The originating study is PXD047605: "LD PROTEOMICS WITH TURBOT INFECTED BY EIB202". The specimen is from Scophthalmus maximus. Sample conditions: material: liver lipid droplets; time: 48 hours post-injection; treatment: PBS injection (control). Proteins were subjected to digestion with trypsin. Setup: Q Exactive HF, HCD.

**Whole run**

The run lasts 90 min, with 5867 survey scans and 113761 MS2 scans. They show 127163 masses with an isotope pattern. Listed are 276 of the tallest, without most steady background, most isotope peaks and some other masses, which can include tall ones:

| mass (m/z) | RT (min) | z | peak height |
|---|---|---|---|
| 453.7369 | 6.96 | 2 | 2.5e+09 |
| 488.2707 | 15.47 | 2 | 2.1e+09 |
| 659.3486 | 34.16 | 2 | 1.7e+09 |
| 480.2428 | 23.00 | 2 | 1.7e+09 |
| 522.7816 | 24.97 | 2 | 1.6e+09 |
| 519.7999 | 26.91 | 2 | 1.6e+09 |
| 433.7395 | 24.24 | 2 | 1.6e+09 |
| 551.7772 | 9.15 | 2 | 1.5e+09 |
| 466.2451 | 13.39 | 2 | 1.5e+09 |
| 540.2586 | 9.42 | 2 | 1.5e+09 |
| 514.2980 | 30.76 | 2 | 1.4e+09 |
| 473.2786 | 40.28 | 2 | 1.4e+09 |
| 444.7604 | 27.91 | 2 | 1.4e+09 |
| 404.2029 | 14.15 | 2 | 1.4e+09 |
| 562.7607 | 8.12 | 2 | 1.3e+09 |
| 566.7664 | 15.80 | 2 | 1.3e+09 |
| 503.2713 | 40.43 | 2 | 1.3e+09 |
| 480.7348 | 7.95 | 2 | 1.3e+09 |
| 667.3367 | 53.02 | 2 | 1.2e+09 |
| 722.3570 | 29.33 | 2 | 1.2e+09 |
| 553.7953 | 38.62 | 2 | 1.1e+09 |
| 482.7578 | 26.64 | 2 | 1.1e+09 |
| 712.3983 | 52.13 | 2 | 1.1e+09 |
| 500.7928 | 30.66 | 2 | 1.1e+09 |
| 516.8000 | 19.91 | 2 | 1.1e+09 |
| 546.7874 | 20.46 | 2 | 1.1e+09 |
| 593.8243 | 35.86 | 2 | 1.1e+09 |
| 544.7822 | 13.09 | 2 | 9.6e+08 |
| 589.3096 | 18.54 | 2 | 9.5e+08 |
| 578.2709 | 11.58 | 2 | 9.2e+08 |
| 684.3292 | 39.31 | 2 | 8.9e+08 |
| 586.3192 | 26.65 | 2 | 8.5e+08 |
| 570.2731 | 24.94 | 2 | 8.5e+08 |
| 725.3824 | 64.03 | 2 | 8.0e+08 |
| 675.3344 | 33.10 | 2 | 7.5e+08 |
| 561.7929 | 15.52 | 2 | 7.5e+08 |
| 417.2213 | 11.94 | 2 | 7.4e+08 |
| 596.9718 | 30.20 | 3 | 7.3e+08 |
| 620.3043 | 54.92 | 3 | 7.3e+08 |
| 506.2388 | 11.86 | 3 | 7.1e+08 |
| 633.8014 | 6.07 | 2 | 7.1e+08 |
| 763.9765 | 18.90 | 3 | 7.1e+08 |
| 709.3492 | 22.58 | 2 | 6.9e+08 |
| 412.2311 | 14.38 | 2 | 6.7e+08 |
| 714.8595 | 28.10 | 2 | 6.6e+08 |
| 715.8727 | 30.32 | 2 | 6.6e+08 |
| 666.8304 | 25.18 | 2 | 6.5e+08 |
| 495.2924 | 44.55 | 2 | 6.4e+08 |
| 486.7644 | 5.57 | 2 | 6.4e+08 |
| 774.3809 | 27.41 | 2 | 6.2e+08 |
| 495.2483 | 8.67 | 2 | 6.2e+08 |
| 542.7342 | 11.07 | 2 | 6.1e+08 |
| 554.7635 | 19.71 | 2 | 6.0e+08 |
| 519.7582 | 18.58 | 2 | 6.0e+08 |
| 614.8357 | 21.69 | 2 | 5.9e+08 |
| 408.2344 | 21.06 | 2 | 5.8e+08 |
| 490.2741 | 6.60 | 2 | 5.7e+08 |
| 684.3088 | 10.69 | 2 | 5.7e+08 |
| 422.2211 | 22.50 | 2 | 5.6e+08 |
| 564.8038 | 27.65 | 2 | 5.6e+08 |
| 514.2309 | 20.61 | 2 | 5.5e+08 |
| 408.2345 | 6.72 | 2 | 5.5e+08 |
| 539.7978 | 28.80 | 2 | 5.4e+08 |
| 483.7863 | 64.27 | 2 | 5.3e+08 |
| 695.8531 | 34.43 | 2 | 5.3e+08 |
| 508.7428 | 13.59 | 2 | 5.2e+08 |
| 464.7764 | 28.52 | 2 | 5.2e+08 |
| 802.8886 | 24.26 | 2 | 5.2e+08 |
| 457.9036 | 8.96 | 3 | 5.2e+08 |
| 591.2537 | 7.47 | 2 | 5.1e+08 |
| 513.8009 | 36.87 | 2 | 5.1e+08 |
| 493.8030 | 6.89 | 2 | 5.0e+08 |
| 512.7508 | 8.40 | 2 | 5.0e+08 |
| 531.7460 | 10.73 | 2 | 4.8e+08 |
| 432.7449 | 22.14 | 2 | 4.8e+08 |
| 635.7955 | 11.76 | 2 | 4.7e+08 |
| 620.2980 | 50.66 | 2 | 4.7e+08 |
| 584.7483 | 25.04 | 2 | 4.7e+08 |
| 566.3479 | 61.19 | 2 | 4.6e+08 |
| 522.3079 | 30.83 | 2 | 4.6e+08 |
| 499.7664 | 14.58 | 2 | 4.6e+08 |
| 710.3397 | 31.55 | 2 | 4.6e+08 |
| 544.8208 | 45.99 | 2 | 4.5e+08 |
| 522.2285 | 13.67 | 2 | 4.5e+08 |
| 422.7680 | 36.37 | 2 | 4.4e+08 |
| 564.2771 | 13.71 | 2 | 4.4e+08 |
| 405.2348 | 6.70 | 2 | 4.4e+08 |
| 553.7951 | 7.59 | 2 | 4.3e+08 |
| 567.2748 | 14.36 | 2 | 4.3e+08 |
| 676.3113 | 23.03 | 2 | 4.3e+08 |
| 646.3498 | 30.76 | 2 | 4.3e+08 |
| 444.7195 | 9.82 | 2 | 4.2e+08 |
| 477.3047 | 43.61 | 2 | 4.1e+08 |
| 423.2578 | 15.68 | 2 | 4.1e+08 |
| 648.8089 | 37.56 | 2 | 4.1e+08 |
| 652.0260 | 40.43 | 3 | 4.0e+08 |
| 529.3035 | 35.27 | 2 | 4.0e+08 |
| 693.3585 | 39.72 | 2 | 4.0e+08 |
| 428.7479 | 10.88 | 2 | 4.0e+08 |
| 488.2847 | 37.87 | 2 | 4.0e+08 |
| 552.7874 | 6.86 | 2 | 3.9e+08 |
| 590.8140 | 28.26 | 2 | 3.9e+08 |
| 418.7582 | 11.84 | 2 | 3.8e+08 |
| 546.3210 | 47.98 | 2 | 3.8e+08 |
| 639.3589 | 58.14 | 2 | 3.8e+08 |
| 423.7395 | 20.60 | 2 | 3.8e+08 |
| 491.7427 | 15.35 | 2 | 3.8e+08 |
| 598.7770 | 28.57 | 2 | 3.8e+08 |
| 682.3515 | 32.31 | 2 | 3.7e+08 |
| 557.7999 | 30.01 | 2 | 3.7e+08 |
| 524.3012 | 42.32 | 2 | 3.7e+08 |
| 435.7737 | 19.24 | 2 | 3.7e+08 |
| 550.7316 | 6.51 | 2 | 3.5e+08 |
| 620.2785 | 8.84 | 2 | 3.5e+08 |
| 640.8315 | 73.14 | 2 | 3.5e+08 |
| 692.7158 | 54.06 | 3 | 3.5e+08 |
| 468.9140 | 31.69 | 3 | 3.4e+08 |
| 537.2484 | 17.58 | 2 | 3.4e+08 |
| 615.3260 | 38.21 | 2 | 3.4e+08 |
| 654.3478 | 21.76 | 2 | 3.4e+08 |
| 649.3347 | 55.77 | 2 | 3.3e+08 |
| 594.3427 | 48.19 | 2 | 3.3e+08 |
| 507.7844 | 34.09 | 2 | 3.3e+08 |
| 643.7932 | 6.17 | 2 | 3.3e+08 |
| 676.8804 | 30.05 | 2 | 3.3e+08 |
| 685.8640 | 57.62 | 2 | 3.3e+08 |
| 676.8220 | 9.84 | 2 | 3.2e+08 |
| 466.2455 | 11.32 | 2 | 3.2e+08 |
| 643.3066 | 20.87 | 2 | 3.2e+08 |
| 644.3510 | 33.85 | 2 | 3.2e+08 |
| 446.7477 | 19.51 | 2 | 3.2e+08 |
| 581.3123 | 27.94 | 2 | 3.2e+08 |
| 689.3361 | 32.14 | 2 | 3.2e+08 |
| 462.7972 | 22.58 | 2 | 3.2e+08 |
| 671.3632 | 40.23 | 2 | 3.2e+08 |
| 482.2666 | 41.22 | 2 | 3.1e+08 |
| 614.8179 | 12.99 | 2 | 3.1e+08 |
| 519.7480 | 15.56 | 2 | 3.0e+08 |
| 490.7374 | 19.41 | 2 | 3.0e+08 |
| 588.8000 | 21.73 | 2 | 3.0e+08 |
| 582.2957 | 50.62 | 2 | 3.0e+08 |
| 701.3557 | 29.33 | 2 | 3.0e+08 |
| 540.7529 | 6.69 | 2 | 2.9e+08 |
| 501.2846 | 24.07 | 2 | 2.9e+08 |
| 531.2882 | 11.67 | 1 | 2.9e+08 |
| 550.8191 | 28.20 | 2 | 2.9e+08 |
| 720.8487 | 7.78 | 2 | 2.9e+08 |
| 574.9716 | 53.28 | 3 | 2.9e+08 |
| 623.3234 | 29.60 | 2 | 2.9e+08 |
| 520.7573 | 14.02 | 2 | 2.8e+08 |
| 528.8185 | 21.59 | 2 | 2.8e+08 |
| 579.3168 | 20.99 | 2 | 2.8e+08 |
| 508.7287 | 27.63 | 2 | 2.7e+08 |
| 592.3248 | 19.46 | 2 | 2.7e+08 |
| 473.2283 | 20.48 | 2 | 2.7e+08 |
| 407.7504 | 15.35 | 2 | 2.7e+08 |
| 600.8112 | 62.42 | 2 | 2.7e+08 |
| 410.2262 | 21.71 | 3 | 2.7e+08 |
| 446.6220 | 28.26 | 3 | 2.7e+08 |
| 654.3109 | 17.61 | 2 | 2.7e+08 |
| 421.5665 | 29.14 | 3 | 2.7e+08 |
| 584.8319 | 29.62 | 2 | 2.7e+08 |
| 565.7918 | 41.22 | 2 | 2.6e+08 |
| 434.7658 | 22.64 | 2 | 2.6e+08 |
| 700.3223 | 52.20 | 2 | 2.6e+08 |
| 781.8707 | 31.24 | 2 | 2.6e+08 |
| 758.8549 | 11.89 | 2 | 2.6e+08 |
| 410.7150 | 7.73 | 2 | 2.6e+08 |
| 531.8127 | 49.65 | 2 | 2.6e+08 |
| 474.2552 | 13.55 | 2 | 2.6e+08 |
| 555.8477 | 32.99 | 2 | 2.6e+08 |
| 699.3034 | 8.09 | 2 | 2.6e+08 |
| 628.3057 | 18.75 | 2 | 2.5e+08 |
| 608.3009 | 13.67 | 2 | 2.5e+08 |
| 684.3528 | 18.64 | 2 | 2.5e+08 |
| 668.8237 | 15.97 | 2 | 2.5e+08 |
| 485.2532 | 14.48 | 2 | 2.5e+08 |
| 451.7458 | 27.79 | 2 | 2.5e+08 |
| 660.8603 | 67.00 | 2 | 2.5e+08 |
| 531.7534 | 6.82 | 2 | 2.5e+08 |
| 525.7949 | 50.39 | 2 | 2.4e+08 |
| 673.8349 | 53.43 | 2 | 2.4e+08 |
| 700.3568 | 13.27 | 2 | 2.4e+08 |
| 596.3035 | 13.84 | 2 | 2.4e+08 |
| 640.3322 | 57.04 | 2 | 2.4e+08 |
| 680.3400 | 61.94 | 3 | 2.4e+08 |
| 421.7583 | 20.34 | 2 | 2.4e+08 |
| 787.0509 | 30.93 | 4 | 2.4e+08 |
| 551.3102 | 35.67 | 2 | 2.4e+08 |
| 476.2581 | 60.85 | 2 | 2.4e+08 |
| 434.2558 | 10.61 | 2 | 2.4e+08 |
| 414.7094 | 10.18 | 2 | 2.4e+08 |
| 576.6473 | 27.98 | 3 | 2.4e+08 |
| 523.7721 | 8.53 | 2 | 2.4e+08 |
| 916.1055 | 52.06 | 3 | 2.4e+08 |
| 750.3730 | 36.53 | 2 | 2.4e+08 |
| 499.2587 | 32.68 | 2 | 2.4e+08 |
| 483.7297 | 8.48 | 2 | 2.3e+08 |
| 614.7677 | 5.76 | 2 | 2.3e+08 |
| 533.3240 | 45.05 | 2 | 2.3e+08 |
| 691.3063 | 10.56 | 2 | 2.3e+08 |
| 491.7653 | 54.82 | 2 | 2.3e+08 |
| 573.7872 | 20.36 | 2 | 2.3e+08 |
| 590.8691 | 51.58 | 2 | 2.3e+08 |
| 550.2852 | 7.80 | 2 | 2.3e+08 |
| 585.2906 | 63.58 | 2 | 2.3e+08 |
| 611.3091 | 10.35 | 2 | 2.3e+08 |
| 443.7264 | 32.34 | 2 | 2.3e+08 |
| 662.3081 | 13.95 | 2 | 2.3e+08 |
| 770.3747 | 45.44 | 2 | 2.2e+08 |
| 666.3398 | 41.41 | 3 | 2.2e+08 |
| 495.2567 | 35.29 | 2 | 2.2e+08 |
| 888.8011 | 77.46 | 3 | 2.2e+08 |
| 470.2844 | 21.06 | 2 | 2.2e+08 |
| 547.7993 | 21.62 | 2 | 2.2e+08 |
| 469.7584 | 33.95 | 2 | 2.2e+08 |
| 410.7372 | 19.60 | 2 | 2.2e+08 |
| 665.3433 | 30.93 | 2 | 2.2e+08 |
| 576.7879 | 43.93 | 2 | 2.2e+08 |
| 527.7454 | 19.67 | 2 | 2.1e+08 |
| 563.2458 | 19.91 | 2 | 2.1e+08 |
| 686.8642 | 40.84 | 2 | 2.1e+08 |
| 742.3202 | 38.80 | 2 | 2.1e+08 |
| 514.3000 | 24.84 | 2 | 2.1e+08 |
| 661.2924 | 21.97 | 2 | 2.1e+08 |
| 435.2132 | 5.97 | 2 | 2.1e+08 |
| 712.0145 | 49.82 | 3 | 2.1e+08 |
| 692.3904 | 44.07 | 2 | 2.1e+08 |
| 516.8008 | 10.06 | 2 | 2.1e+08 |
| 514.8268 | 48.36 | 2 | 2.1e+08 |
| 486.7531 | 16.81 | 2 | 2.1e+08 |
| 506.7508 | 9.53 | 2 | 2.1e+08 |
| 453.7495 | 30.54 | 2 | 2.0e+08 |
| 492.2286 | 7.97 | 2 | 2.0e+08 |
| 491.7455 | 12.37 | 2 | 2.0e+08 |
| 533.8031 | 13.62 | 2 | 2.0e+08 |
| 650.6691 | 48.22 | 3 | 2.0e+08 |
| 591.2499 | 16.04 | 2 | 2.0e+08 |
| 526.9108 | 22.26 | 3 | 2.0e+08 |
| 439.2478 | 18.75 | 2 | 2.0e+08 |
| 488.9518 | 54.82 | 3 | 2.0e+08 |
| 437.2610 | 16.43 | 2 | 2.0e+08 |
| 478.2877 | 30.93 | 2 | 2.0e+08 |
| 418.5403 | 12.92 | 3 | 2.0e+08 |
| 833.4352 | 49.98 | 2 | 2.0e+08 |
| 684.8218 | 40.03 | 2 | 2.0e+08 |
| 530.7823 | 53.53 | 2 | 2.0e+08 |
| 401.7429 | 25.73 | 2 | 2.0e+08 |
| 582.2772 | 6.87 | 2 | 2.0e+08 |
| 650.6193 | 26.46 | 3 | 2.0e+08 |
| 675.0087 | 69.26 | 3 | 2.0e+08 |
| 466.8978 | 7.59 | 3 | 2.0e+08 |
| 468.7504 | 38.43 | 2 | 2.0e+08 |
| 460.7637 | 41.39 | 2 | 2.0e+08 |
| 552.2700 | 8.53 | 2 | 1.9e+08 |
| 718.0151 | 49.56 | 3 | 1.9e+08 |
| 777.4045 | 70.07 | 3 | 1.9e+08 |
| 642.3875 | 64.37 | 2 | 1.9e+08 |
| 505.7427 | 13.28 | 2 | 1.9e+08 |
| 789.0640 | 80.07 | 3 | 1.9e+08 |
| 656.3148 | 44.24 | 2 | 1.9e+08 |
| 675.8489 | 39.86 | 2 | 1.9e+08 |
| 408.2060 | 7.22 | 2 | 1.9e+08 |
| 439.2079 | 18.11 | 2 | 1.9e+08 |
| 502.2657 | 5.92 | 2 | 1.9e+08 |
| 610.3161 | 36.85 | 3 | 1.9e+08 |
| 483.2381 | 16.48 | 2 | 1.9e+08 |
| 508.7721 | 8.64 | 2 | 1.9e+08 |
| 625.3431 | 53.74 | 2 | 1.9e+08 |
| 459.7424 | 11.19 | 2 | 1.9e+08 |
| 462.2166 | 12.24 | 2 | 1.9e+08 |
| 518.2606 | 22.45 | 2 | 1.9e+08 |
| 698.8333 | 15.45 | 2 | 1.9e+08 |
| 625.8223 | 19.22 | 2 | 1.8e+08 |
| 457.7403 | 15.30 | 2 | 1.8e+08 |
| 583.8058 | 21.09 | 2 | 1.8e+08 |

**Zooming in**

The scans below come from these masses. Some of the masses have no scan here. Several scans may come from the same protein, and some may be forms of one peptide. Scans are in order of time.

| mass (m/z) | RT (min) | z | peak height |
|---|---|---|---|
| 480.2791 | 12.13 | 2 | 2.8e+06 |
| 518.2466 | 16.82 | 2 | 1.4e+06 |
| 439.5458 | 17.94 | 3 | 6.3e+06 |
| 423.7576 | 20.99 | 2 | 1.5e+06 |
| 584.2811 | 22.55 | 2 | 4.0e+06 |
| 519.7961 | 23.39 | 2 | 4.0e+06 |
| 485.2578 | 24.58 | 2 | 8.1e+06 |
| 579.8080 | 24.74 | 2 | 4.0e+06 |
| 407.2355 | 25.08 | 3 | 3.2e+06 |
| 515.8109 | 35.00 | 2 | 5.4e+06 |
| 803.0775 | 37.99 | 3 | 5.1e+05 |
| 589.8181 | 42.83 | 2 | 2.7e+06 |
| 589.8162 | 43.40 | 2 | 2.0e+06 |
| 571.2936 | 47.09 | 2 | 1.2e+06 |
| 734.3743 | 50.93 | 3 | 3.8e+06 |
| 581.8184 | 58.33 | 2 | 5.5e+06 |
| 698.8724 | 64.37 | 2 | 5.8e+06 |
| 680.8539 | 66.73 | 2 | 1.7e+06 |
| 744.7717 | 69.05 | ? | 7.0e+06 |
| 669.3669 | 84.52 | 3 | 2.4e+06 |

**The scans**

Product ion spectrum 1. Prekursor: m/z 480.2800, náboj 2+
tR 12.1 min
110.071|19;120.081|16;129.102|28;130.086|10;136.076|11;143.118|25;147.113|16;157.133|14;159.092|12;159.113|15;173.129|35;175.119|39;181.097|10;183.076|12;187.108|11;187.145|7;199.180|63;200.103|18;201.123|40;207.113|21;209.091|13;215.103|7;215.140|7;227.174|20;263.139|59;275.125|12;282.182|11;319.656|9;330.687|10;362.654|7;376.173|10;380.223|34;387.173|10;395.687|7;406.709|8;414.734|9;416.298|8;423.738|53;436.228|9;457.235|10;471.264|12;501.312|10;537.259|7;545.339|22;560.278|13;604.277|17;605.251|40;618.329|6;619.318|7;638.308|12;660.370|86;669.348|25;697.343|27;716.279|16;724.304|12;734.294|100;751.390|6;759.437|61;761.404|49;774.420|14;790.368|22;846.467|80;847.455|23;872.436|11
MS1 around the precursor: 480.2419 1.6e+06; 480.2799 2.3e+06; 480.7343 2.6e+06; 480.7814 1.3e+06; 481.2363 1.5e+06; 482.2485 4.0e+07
Fragment ions:
660.37 y5+
846.47 y7+
759.44 y6+
423.74 y7++
201.12 b2+
175.12 y1+
173.13 a2+
380.22 y6++
545.34 y4+
282.18 b3-H2O+
330.69 y5++
414.73 y7-H2O++
416.30 y3+
Putative peptide: LSVDEIKR (0.99)
Source protein: Complement component c3b, tandem duplicate 2 (LOC118312277, A0A8D3BHY9)

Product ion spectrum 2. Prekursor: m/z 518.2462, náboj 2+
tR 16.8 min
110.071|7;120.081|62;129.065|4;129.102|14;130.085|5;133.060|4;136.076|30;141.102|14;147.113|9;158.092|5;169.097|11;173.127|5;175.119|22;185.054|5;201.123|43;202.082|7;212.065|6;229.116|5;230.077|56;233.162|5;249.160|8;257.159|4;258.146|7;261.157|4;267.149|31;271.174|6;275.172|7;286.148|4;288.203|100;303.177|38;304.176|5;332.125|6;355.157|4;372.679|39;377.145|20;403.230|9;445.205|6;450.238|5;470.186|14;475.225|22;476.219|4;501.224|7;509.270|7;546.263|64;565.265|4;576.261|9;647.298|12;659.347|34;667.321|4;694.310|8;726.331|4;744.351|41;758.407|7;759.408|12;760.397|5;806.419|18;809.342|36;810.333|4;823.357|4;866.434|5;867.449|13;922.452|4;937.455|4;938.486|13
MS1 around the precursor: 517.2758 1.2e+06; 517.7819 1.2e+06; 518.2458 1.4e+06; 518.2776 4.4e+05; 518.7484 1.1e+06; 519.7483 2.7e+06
Fragment ions:
546.26 y5+
120.08 immonium F
230.08 b2+
303.18 y2+
659.35 y6+
175.12 y1+
475.23 y4+
377.15 b3+
806.42 y7+
202.08 a2+
212.07 b2-H2O+
158.09 y1-NH3+
286.15 y2-NH3+
Putative peptide: DNFLAGDQR (0.99)
Source protein: VPS33B late endosome and lysosome associated (vps33b, A0A8D3CYQ7)

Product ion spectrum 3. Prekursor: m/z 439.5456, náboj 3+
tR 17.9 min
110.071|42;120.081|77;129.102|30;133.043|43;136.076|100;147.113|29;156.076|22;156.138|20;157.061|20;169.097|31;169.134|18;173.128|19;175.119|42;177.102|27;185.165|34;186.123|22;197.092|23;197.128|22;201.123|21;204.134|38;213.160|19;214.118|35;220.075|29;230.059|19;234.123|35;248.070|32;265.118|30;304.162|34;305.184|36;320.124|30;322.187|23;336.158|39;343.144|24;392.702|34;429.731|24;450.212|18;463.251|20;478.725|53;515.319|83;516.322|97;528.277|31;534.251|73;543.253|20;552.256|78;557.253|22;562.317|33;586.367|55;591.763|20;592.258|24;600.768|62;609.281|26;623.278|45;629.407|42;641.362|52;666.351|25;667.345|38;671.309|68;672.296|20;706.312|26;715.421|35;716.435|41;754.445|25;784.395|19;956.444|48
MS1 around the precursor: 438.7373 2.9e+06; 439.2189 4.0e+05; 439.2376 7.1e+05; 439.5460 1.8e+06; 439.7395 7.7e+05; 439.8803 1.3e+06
Fragment ions:
552.26 y9++
120.08 immonium F
534.25 y4+
671.31 y5+
600.77 y10-NH3++
478.73 y8++
956.44 y8+
175.12 y1+
110.07 immonium H
336.16 y5++
214.12 b2+
304.16 y2+
392.70 y6++
320.12 internal-FGD
609.28 y10++
197.09 b2-NH3+
186.12 a2+
543.25 y9-H2O++
784.40 y6+
450.21 y7++
Putative peptide: VNFGDLHTEER (0.99)
Source protein: Complement component c3b, tandem duplicate 2 (LOC118312277, A0A8D3BHY9)

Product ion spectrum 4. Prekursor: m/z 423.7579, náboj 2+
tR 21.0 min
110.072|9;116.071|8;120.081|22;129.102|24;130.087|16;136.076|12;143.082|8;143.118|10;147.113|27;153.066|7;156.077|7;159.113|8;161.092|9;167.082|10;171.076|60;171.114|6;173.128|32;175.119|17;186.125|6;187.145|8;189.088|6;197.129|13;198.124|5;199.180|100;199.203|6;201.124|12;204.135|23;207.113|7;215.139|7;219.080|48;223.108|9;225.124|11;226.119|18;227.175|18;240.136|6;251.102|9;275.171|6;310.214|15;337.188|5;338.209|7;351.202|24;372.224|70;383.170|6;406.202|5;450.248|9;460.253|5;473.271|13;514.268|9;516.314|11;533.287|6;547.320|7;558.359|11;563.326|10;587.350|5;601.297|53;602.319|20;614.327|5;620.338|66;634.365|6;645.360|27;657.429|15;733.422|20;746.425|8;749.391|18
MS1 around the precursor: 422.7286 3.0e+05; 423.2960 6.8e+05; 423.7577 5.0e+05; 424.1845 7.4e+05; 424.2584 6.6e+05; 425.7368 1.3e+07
Fragment ions:
199.18 a2+
372.22 y3+
620.34 y5+
147.11 y1+
129.10 y1-H2O+
120.08 immonium F
733.42 y6+
227.18 b2+
130.09 y1-NH3+
473.27 y4+
275.17 y2+
Putative peptide: IIFTPQK (0.99)
Source protein: VPS33B late endosome and lysosome associated (vps33b, A0A8D3CYQ7)

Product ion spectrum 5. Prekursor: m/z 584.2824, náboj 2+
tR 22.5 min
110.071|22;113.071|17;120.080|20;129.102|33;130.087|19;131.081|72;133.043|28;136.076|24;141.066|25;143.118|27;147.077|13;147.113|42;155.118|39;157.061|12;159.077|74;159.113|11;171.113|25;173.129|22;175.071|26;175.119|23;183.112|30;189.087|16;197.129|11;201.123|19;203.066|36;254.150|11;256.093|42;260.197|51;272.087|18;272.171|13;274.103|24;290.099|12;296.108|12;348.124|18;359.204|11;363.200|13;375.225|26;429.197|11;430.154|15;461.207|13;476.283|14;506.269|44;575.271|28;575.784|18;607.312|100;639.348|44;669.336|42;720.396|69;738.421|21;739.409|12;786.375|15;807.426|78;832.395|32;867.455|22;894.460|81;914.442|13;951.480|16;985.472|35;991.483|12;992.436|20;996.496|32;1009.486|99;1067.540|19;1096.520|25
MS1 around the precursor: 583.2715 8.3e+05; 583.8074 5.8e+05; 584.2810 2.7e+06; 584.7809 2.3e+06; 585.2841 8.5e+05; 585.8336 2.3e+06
Fragment ions:
607.31 y5+
1009.49 y9+
894.46 y8+
807.43 y7+
159.08 b2+
131.08 a2+
720.40 y6+
260.20 y2+
506.27 y4+
147.11 y1+
256.09 b3-H2O+
203.07 internal-SD
129.10 y1-H2O+
183.11 internal-SI-H2O
375.23 y3+
175.07 internal-SS
141.07 b2-H2O+
1096.52 y10+
274.10 b3+
173.13 internal-SI-CO
201.12 internal-SI
130.09 y1-NH3+
348.12 internal-TMD
272.09 internal-SDS-H2O
430.15 b5-H2O+
461.21 internal-ITMD
147.08 internal-SS-CO
290.10 internal-SDS
991.48 y9-H2O+
157.06 internal-SS-H2O
Putative peptide: ASDSSITMDIK (0.99)
Source protein: Complement component c3b, tandem duplicate 2 (LOC118312277, A0A8D3BHY9)
Apparently also in the isolation window: VAEEVYLSTR [z=2] - b2+ 171.11, y1+ 175.12, y3+ 363.20, b4+ 429.20, y4+ 476.28, y5+ 639.35, y7+ 867.46, y8+ 996.50, y9+ 1067.54

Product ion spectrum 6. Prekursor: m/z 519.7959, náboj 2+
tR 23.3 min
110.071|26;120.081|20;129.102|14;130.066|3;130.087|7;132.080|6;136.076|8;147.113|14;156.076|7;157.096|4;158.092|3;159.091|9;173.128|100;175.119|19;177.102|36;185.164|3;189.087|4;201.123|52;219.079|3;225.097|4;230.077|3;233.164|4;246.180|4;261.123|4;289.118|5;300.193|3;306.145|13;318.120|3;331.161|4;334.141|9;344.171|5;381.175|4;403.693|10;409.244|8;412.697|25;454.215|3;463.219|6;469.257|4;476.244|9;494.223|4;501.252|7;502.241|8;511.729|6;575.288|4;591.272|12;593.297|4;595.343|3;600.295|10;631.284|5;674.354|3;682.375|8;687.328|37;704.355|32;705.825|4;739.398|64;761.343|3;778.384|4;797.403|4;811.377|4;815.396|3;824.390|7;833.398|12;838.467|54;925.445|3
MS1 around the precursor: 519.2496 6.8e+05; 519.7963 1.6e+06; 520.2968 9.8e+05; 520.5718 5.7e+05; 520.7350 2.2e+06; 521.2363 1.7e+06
Fragment ions:
173.13 a2+
739.40 y7+
838.47 y8+
201.12 b2+
129.10 y1-H2O+
147.11 y1+
682.38 y6+
136.08 immonium Y
409.24 y3+
130.09 y1-NH3+
246.18 y2+
331.16 internal-VGSS
157.10 internal-VG
300.19 b3+
595.34 y5+
Putative peptide: SLVGSSVYVK (0.99)
Source protein: Complement component c3b, tandem duplicate 2 (LOC118312277, A0A8D3BHY9)
Apparently also in the isolation window: DTHSMFFR [z=2] - y1+ 175.12, y3+ 469.26, y4+ 600.30, y5+ 687.33, y6+ 824.39

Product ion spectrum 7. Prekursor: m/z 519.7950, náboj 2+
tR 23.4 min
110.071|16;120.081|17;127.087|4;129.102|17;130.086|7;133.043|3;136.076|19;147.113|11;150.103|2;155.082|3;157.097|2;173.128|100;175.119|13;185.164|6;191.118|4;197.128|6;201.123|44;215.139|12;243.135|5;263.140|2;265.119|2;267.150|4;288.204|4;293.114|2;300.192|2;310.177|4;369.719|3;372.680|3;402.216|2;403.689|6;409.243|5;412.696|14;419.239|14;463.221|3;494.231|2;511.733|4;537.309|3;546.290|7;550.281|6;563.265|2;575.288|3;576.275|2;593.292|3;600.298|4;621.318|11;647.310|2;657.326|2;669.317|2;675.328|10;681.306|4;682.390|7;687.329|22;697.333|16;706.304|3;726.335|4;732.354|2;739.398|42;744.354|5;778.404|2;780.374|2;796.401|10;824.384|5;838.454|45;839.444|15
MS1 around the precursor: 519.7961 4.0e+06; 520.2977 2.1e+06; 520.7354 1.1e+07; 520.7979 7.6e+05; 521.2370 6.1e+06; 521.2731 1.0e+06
Same precursor as scan 6 and at about the same time. Recurring here: that scan's b2+, b3+, y1+, y3+ and y7+.
Fragment ions:
173.13 a2+
201.12 b2+
739.40 y7+
136.08 immonium Y
129.10 y1-H2O+
147.11 y1+
130.09 y1-NH3+
409.24 y3+
157.10 internal-VG
300.19 b3+
263.14 internal-VY
Putative peptide: SLVGSSVYVK (0.99)
Source protein: Complement component c3b, tandem duplicate 2 (LOC118312277, A0A8D3BHY9)

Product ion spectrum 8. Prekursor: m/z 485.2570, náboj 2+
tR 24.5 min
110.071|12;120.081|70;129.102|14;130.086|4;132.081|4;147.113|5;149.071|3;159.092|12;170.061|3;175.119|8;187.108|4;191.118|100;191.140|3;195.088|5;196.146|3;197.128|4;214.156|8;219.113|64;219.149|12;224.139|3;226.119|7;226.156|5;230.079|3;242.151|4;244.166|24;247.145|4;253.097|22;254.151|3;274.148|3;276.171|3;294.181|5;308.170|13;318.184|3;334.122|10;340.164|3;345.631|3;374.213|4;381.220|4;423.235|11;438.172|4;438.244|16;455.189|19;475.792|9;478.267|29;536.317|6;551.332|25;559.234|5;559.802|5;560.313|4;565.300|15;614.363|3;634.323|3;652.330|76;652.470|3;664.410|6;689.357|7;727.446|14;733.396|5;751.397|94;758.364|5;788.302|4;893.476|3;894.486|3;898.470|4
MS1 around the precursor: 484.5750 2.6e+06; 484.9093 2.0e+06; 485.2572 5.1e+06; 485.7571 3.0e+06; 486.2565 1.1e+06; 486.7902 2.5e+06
Fragment ions:
191.12 a2+
751.40 y7+
652.33 y6+
120.08 immonium F
219.11 b2+
478.27 y4+
565.30 y5+
129.10 y1-H2O+
219.15 internal-FV-CO
147.11 y1+
294.18 y2+
733.40 y7-H2O+
898.47 y8+
247.15 internal-FV
130.09 y1-NH3+
187.11 internal-VS
274.15 y5-H2O++
276.17 y2-H2O+
318.18 b3+
634.32 y6-H2O+
Putative peptide: AFVSSPSFK (0.99)
Source protein: Complement component c3b, tandem duplicate 2 (LOC118312277, A0A8D3BHY9)
Apparently also in the isolation window: WM(+15.99)PQNDLLGHPK [z=3] - y2+ 244.17, b2+ 334.12, y4+ 438.24, y5+ 551.33, b4+ 559.23, b6+ 788.30

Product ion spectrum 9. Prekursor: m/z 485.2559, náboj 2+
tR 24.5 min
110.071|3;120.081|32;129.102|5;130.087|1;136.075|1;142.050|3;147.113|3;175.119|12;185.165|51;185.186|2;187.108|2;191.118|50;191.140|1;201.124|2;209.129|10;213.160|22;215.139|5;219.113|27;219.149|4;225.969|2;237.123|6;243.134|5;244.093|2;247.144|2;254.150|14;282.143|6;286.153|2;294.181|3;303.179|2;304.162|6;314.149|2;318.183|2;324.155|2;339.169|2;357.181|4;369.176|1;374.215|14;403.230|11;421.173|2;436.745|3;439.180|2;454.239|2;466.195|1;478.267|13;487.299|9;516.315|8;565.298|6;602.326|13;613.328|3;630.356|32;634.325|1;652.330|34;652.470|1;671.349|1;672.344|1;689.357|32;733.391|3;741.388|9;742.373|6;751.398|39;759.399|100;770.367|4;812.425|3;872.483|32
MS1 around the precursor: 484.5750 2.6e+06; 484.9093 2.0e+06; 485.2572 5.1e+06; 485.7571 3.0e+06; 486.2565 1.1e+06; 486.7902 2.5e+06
The same precursor as scan 8 and at about the same time. The peaks in common include that scan's b2+, b3+, y1+, y2+, y4+, y5+, y6+ and y7+.
Fragment ions:
191.12 a2+
751.40 y7+
652.33 y6+
120.08 immonium F
219.11 b2+
478.27 y4+
565.30 y5+
129.10 y1-H2O+
147.11 y1+
294.18 y2+
733.39 y7-H2O+
318.18 b3+
634.33 y6-H2O+
130.09 y1-NH3+
Putative peptide: AFVSSPSFK (0.99)
Source protein: Complement component c3b, tandem duplicate 2 (LOC118312277, A0A8D3BHY9)

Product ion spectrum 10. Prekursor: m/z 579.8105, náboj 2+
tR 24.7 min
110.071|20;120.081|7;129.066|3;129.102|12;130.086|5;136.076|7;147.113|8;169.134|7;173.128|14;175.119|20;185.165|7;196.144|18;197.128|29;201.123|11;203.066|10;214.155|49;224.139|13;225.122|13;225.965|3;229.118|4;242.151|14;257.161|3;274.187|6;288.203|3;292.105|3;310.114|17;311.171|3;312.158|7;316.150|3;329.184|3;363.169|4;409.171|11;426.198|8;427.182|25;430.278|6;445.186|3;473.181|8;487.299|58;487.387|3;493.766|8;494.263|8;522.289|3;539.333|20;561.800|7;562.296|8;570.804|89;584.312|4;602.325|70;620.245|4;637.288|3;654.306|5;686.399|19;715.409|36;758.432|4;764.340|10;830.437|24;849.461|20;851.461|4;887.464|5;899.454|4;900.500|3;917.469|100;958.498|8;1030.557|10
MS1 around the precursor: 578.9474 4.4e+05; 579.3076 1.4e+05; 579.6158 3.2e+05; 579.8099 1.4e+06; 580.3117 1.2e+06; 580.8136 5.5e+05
Fragment ions:
917.47 y9+
570.80 precursor-H2O++
602.33 y6+
487.30 y5+
214.16 a2+
715.41 y7+
427.18 b4-NH3+
830.44 y8+
175.12 y1+
173.13 internal-LS-CO
242.15 b2+
224.14 b2-H2O+
225.12 b2-NH3+
201.12 internal-LS
203.07 internal-SD
1030.56 y10+
426.20 b4-H2O+
312.16 b3-NH3+
274.19 y2+
430.28 y4+
654.31 b6-H2O+
229.12 internal-DL
899.45 y9-H2O+
584.31 y6-H2O+
311.17 b3-H2O+
316.15 internal-LSD
257.16 y2-NH3+
329.18 b3+
Putative peptide: QLSDLDGGVVR (0.99)
Source protein: Complement component c3b, tandem duplicate 2 (LOC118312277, A0A8D3BHY9)

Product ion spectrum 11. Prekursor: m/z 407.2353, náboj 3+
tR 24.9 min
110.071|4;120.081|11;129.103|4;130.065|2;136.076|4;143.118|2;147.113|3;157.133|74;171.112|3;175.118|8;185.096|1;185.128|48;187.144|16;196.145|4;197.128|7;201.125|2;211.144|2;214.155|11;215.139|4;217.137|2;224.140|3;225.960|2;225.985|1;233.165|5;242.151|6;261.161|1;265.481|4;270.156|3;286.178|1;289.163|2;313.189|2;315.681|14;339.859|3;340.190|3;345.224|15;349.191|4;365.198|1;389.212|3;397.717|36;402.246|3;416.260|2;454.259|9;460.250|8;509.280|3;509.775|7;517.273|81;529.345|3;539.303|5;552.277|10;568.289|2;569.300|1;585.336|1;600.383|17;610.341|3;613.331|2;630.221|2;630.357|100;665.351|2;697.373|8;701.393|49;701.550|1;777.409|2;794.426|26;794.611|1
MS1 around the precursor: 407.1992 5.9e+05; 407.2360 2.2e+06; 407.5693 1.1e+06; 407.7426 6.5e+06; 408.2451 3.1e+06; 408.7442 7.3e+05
Fragment ions:
157.13 a2+
185.13 b2+
397.72 y7++
794.43 y7+
454.26 y8++
175.12 y1+
697.37 y6+
509.78 y9-NH3++
539.30 y4+
349.19 y6++
110.07 immonium H
610.34 y5+
402.25 y3+
270.16 y4++
509.28 y9-H2O++
289.16 y2+
313.19 b3+
Putative peptide: ALQLPSAHLNR (0.99)
Source protein: Complement component c3b, tandem duplicate 2 (LOC118312277, A0A8D3BHY9)

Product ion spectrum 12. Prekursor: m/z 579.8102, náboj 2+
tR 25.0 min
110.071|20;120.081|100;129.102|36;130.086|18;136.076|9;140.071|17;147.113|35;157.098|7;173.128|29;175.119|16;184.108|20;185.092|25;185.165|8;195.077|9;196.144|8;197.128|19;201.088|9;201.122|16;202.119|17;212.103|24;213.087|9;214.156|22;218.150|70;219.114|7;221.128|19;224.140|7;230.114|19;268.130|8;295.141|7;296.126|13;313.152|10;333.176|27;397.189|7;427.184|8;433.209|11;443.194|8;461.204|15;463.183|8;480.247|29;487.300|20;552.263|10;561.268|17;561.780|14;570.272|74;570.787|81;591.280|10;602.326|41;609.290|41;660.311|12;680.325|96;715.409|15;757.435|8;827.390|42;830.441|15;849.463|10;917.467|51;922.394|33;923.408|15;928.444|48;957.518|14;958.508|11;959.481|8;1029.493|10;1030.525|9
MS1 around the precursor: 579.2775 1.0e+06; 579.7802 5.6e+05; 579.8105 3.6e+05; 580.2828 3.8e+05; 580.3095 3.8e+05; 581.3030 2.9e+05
The same precursor as scan 10 and at about the same time. Shared peaks include that scan's y1+, y5+, y6+, y7+, y8+ and y9+.
Fragment ions:
917.47 y9+
602.33 y6+
214.16 a2+
487.30 y5+
175.12 y1+
715.41 y7+
830.44 y8+
427.18 b4-NH3+
224.14 b2-H2O+
Putative peptide: QLSDLDGGVVR (0.90)
Source protein: Complement component c3b, tandem duplicate 2 (LOC118312277, A0A8D3BHY9)
Apparently also in the isolation window: QTTFAEFDAK [z=2] - y1+ 147.11, y2+ 218.15, b2+ 230.11, y3+ 333.18, y4+ 480.25, y5+ 609.29, y6+ 680.33, y7+ 827.39, y8+ 928.44, y9+ 1029.49

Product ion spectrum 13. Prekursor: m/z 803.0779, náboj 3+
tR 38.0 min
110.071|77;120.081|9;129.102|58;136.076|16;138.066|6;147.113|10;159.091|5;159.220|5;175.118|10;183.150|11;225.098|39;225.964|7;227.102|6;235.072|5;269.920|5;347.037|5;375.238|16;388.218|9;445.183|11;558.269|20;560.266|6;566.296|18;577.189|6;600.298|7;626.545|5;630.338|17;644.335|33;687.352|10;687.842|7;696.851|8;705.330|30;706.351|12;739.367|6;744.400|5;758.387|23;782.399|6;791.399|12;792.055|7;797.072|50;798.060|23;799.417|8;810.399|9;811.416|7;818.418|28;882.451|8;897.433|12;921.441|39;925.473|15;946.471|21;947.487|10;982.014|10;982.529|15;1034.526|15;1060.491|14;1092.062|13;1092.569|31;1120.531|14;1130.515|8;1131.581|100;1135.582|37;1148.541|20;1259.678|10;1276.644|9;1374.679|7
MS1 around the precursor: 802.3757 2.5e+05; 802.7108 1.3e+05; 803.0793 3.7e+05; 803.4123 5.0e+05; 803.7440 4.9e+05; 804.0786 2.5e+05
Fragment ions:
1131.58 y10+
110.07 immonium H
797.07 precursor-H2O+++
225.10 b2+
921.44 y8+
1135.58 y20++
644.34 y6+
1092.57 y19++ 13C
705.33 b6+
818.42 b7+
758.39 y7+
946.47 b8+
1148.54 b10+
558.27 b5+
566.30 y10++
630.34 y11++
136.08 immonium Y
375.24 y3+
1034.53 y9+
925.47 y16++
1092.06 y19++
445.18 b4+
1259.68 y11+
175.12 y1+
687.35 b12++
982.01 y17++
1276.64 b11+
120.08 immonium F
1130.52 b10-H2O+
882.45 b15++
1374.68 y12+
687.84 y12++
Putative peptide: HSGYIFIQSDKPIYNPGDTVR (0.99)
Source protein: Complement component c3b, tandem duplicate 2 (LOC118312277, A0A8D3BHY9)

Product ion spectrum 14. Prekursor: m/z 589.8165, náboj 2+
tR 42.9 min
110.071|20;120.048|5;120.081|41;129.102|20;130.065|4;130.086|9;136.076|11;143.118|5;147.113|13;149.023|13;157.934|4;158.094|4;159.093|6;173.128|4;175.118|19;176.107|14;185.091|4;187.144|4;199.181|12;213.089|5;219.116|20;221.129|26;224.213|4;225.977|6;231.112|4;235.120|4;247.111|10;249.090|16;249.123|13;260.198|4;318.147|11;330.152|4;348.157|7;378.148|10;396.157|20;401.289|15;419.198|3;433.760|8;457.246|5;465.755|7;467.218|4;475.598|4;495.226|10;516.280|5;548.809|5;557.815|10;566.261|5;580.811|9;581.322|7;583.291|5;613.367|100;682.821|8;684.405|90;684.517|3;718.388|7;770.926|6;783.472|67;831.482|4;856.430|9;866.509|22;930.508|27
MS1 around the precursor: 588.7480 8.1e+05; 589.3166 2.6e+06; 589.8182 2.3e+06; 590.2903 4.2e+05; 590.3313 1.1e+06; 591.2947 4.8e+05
Fragment ions:
613.37 y5+
684.41 y6+
783.47 y7+
120.08 immonium F
930.51 y8+
221.13 a2+
866.51 y8-CH4SO+
219.12 internal-M(+15.99)V-CO
396.16 b3+
175.12 y1+
249.09 internal-TM(+15.99)
401.29 y3+
249.12 b2+
318.15 internal-M(+15.99)VA
557.82 precursor-CH4SO++
378.15 b3-H2O+
247.11 internal-M(+15.99)V
495.23 b4+
580.81 precursor-H2O++
433.76 y8-CH4SO++
465.76 y8++
348.16 internal-TM(+15.99)V
457.25 y8-NH3++
566.26 b5+
516.28 y9++
213.09 internal-PD
231.11 b2-H2O+
158.09 y1-NH3+
185.09 internal-PD-CO
419.20 internal-TM(+15.99)VA
Putative peptide: FTM(+15.99)VAPDLLR (0.99)
Source protein: Complement component c3b, tandem duplicate 2 (LOC118312277, A0A8D3BHY9)

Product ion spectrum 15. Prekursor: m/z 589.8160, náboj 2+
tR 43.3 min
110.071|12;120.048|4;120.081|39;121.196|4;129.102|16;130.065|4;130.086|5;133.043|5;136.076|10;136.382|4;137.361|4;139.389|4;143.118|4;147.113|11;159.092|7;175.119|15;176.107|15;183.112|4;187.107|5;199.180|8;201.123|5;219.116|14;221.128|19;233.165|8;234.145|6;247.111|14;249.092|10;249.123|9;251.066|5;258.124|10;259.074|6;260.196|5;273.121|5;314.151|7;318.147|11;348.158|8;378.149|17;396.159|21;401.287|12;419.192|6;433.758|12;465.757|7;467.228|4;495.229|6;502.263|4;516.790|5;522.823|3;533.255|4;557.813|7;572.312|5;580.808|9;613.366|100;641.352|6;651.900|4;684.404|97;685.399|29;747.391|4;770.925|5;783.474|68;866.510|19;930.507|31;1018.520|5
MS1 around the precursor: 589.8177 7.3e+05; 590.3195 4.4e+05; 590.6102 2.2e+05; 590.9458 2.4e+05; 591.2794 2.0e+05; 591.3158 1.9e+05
The same precursor as scan 14 and at about the same time. Recurring here: scan 14's b4+, y1+, y3+, y5+, y6+, y7+, y8+ and y8++.
Fragment ions:
613.37 y5+
684.40 y6+
783.47 y7+
120.08 immonium F
930.51 y8+
396.16 b3+
221.13 a2+
866.51 y8-CH4SO+
378.15 b3-H2O+
175.12 y1+
219.12 internal-M(+15.99)V-CO
247.11 internal-M(+15.99)V
401.29 y3+
433.76 y8-CH4SO++
318.15 internal-M(+15.99)VA
249.09 internal-TM(+15.99)
249.12 b2+
580.81 precursor-H2O++
348.16 internal-TM(+15.99)V
557.81 precursor-CH4SO++
465.76 y8++
495.23 b4+
502.26 b5-CH4SO+
Putative peptide: FTM(+15.99)VAPDLLR (0.99)
Source protein: Complement component c3b, tandem duplicate 2 (LOC118312277, A0A8D3BHY9)

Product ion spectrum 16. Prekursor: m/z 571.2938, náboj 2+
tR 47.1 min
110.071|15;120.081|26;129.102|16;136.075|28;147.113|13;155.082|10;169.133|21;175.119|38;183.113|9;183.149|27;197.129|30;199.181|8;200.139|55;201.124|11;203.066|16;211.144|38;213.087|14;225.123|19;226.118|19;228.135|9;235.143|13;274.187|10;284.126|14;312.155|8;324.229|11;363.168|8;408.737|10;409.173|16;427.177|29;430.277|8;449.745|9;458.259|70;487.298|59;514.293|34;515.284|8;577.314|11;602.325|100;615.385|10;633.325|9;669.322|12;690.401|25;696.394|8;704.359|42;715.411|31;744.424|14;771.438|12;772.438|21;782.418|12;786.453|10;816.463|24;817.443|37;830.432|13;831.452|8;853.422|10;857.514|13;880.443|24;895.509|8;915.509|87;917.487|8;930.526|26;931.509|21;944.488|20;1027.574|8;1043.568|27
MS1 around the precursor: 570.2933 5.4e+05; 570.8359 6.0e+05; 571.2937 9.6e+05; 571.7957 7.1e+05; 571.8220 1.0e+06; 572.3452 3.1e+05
Compared with scan 12, this peptide measures about 17.03 Da lighter. Recurring here: scan 12's y1+, y5+, y6+, y7+ and y8+.
Fragment ions:
602.33 y6+
487.30 y5+
175.12 y1+
715.41 y7+
197.13 a2+
225.12 b2+
409.17 b4-H2O+
830.43 y8+
274.19 y2+
430.28 y4+
312.16 b3+
Putative peptide: (-17.03)-QLSDLDGGVVR (0.99)
Source protein: Complement component c3b, tandem duplicate 2 (LOC118312277, A0A8D3BHY9)

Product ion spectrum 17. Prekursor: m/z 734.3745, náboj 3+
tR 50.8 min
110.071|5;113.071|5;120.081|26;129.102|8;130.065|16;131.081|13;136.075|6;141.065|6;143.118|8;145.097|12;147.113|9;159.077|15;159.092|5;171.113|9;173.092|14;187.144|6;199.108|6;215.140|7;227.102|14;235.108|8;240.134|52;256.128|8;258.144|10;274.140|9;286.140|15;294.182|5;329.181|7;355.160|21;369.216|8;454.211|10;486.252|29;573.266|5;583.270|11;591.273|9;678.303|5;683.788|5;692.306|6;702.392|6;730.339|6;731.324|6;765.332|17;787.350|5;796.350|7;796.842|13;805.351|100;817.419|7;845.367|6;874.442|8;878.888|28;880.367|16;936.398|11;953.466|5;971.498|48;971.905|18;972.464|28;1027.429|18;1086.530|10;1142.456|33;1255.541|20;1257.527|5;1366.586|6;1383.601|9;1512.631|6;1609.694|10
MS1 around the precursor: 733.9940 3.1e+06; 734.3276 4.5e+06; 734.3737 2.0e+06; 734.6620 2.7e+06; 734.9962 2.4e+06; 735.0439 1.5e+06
Fragment ions:
971.50 y9+
486.25 y9++
120.08 immonium F
173.09 b2+
145.10 a2+
1086.53 y10+
147.11 y1+
274.14 b3+
129.10 y1-H2O+
874.44 y8+
256.13 b3-H2O+
369.22 b4-H2O+
817.42 y7+
702.39 y6+
110.07 immonium H
Putative peptide: TATLLQDSATLDPGN(+0.98)GFHTLK (0.90)
Source protein: Complement component c3b, tandem duplicate 2 (LOC118312277, A0A8D3BHY9)

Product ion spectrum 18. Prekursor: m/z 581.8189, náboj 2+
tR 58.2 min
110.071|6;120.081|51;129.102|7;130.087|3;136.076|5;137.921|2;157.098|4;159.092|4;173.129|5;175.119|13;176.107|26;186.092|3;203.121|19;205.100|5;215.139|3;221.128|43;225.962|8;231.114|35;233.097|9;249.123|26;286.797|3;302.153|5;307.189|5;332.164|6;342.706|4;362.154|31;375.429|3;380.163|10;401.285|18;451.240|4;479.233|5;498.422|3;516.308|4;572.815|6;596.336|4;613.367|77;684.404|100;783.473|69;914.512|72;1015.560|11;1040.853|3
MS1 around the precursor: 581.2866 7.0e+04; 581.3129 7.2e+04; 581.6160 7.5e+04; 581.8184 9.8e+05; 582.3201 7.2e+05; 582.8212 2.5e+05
Relative to scan 15, the neutral mass is about 15.99 Da lighter. Recurring here: that scan's b2+, y1+, y3+, y5+, y6+ and y7+. Shifted by that mass: that scan's b3+ to 380.16, b4+ to 479.23, y8+ to 914.51.
Fragment ions:
684.40 y6+
613.37 y5+
914.51 y8+
783.47 y7+
120.08 immonium F
221.13 a2+
231.11 b2-H2O+
362.15 b3-H2O+
249.12 b2+
401.29 y3+
175.12 y1+
1015.56 y9+
380.16 b3+
233.10 internal-TM
572.82 precursor-H2O++
332.16 internal-TMV
205.10 internal-TM-CO
302.15 internal-MVA
307.19 y5++
479.23 b4+
342.71 y6++
596.34 y5-NH3+
451.24 a4+
Putative peptide: FTMVAPDLLR (0.99)
Source protein: Complement component c3b, tandem duplicate 2 (LOC118312277, A0A8D3BHY9)

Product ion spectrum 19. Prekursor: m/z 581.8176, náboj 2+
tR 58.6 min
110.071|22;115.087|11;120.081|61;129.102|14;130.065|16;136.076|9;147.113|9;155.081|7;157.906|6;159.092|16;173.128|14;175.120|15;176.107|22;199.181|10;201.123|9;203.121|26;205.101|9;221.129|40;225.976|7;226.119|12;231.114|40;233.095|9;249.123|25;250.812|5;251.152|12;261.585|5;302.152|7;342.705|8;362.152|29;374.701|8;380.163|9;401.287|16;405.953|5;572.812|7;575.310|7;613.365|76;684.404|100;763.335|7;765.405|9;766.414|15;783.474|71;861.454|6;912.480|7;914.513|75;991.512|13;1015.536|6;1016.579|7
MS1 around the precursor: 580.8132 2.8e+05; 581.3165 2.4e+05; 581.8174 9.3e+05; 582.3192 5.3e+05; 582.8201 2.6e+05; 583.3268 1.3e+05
Same precursor as scan 18 and at about the same time. Recurring here: scan 18's b3+, y1+, y3+, y5+, y6+, y6++, y7+ and y8+.
Fragment ions:
684.40 y6+
613.37 y5+
914.51 y8+
783.47 y7+
120.08 immonium F
231.11 b2-H2O+
221.13 a2+
362.15 b3-H2O+
249.12 b2+
401.29 y3+
175.12 y1+
380.16 b3+
205.10 internal-TM-CO
233.10 internal-TM
342.71 y6++
572.81 precursor-H2O++
302.15 internal-MVA
Putative peptide: FTMVAPDLLR (0.99)
Source protein: Complement component c3b, tandem duplicate 2 (LOC118312277, A0A8D3BHY9)

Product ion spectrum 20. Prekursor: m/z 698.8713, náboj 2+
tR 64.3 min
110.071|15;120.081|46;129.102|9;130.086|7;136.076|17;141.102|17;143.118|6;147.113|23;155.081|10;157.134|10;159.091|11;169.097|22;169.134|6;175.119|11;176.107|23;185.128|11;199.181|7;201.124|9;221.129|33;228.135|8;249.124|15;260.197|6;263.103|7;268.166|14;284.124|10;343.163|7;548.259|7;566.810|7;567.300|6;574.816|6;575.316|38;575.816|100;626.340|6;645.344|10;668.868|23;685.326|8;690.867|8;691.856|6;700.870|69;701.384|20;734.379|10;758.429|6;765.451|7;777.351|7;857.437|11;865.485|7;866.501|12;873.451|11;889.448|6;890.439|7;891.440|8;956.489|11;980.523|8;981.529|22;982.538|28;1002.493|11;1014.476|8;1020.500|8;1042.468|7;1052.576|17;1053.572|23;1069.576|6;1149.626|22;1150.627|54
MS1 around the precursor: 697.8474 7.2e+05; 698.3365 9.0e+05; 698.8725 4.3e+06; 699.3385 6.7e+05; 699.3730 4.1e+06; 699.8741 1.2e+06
Fragment ions:
120.08 immonium F
221.13 a2+
147.11 y1+
136.08 immonium Y
249.12 b2+
129.10 y1-H2O+
980.52 y8+
130.09 y1-NH3+
260.20 y2+
574.82 y10++
Putative peptide: FTPADTYLDLIK (0.90)
Source protein: Complement component c3b, tandem duplicate 2 (LOC118312277, A0A8D3BHY9)

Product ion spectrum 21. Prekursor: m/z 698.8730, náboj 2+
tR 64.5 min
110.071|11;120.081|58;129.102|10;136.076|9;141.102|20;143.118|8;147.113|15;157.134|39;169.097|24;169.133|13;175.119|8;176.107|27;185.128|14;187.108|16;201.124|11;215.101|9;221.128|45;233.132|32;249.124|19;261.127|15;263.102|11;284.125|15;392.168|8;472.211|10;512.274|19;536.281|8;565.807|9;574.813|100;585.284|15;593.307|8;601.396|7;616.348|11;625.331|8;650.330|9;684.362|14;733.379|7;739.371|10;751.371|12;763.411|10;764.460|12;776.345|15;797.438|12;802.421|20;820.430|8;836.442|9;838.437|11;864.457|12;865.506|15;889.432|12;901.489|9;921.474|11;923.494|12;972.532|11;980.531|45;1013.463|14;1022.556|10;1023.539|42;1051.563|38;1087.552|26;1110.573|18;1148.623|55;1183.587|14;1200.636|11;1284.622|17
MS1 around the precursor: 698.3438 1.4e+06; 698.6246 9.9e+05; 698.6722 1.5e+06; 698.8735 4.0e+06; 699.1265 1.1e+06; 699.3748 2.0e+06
The same precursor as scan 20 and at about the same time. Recurring here: scan 20's b2+, y1+, y8+ and y10++.
Fragment ions:
574.81 y10++
120.08 immonium F
1148.62 y10+
980.53 y8+
221.13 a2+
1051.56 y9+
249.12 b2+
865.51 y7+
147.11 y1+
284.13 internal-PAD
764.46 y6+
129.10 y1-H2O+
136.08 immonium Y
565.81 y10-H2O++
625.33 y11++
601.40 y5+
Putative peptide: FTPADTYLDLIK (0.99)
Source protein: Complement component c3b, tandem duplicate 2 (LOC118312277, A0A8D3BHY9)
Apparently also in the isolation window: M(+15.99)LMEDFSLSPEIVLHC(+57.02)R [z=3] - y1+ 175.12, b2+ 261.13, b3+ 392.17, y3+ 472.21, y5+ 684.36, y8+ 1023.54, y9+ 1110.57

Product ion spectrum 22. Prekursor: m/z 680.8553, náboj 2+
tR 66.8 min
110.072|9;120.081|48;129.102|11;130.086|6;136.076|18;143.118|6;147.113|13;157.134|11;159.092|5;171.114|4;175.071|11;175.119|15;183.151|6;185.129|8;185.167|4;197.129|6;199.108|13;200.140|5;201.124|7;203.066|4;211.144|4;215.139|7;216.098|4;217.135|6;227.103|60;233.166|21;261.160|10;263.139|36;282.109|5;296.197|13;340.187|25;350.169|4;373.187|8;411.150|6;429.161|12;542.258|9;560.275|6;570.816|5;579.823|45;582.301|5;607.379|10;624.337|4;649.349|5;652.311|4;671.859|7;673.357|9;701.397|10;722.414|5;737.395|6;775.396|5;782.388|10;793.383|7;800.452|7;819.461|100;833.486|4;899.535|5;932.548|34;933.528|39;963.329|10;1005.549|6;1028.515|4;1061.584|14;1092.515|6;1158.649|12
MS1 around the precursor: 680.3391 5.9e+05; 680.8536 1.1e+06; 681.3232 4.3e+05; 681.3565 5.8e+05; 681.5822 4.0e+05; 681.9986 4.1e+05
Fragment ions:
819.46 y7+
227.10 internal-PE
120.08 immonium F
579.82 y10++
932.55 y8+
340.19 internal-PEL
1061.58 y9+
147.11 y1+
199.11 internal-PE-CO
1158.65 y10+
429.16 b4+
175.07 a2+
129.10 y1-H2O+
607.38 y5+
673.36 internal-PDFSLL
201.12 internal-SL
671.86 precursor-H2O++
560.28 internal-PDFSL
130.09 y1-NH3+
411.15 b4-H2O+
183.15 internal-LP-CO
722.41 y6+
570.82 y10-H2O++
282.11 b3-H2O+
211.14 internal-LP
203.07 b2+
Putative peptide: DSPELPDFSLLK (0.99)
Source protein: VPS33B late endosome and lysosome associated (vps33b, A0A8D3CYQ7)

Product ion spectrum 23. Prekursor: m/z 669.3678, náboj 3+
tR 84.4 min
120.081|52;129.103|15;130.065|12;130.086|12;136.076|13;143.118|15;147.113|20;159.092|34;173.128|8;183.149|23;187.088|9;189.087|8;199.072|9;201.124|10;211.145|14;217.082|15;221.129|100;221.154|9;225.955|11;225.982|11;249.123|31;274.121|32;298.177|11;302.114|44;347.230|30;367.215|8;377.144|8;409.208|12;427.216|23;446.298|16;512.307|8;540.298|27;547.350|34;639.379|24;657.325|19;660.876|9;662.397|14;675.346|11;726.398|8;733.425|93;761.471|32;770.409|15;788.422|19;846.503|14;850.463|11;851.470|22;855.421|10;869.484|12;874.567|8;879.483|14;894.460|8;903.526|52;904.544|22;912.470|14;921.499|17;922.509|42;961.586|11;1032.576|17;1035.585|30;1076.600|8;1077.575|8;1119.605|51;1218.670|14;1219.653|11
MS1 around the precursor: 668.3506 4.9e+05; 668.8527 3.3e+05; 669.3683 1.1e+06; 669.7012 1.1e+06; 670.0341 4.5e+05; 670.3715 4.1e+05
Fragment ions:
221.13 a2+
733.43 y6+
120.08 immonium F
903.53 y8+
1119.61 y10+
159.09 immonium W
547.35 y5+
249.12 b2+
347.23 y3+
183.15 internal-PL-CO
427.22 internal-PLSE
147.11 y1+
657.33 b6-H2O+
788.42 b7+
1032.58 y9+
446.30 y4+
129.10 y1-H2O+
770.41 b7-H2O+
217.08 internal-SE
211.15 internal-PL
879.48 y16++
846.50 y7+
1218.67 y11+
130.09 y1-NH3+
869.48 b8-H2O+
675.35 b6+
298.18 internal-PLS
201.12 internal-LS
199.07 internal-SE-H2O
189.09 internal-SE-CO
367.22 y6++
173.13 internal-LS-CO
Putative peptide: TFPLSEIVSEGIWTVTVK (0.99)
Source protein: Complement component c3b, tandem duplicate 2 (LOC118312277, A0A8D3BHY9)

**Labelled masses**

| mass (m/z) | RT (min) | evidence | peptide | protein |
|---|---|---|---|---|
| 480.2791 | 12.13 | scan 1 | LSVDEIKR | Complement component c3b, tandem duplicate 2 (A0A8D3BHY9) |
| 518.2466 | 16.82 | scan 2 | DNFLAGDQR | vps33b |
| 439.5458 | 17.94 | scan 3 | VNFGDLHTEER | Complement component c3b, tandem duplicate 2 (A0A8D3BHY9) |
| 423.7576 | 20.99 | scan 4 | IIFTPQK | vps33b |
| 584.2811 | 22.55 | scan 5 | ASDSSITMDIK | Complement component c3b, tandem duplicate 2 (A0A8D3BHY9) |
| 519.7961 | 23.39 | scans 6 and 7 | SLVGSSVYVK | Complement component c3b, tandem duplicate 2 (A0A8D3BHY9) |
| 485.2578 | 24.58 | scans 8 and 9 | AFVSSPSFK | Complement component c3b, tandem duplicate 2 (A0A8D3BHY9) |
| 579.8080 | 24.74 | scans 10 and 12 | QLSDLDGGVVR | Complement component c3b, tandem duplicate 2 (A0A8D3BHY9) |
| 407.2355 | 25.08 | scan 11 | ALQLPSAHLNR | Complement component c3b, tandem duplicate 2 (A0A8D3BHY9) |
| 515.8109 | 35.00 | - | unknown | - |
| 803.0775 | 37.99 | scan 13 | HSGYIFIQSDKPIYNPGDTVR | Complement component c3b, tandem duplicate 2 (A0A8D3BHY9) |
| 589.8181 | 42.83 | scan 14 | FTM(+15.99)VAPDLLR | Complement component c3b, tandem duplicate 2 (A0A8D3BHY9) |
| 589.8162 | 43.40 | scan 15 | FTM(+15.99)VAPDLLR | Complement component c3b, tandem duplicate 2 (A0A8D3BHY9) |
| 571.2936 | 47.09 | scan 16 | (-17.03)-QLSDLDGGVVR | Complement component c3b, tandem duplicate 2 (A0A8D3BHY9) |
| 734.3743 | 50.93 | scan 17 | TATLLQDSATLDPGN(+0.98)GFHTLK | Complement component c3b, tandem duplicate 2 (A0A8D3BHY9) |
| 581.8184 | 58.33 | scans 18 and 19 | FTMVAPDLLR | Complement component c3b, tandem duplicate 2 (A0A8D3BHY9) |
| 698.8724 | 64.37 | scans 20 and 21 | FTPADTYLDLIK | Complement component c3b, tandem duplicate 2 (A0A8D3BHY9) |
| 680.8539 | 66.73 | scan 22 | DSPELPDFSLLK | vps33b |
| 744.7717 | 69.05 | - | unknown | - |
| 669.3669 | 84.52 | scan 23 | TFPLSEIVSEGIWTVTVK | Complement component c3b, tandem duplicate 2 (A0A8D3BHY9) |

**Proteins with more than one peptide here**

- Scans 1, 3, 5, 6, 7, 8, 9, 10, 11, 12, 13, 14, 15, 16, 17, 18, 19, 20, 21 and 23: 12 peptides of Complement component c3b, tandem duplicate 2 (LOC118312277, A0A8D3BHY9). These scans cover residues 40-51, 66-75, 105-136, 148-158, 165-185, 188-207, 230-247, 326-344 and 351-360 of its 1780 residues.
- Scans 2, 4 and 22: 3 peptides of VPS33B late endosome and lysosome associated (vps33b, A0A8D3CYQ7). These scans cover residues 8-19, 119-125 and 169-177 of its 618 residues.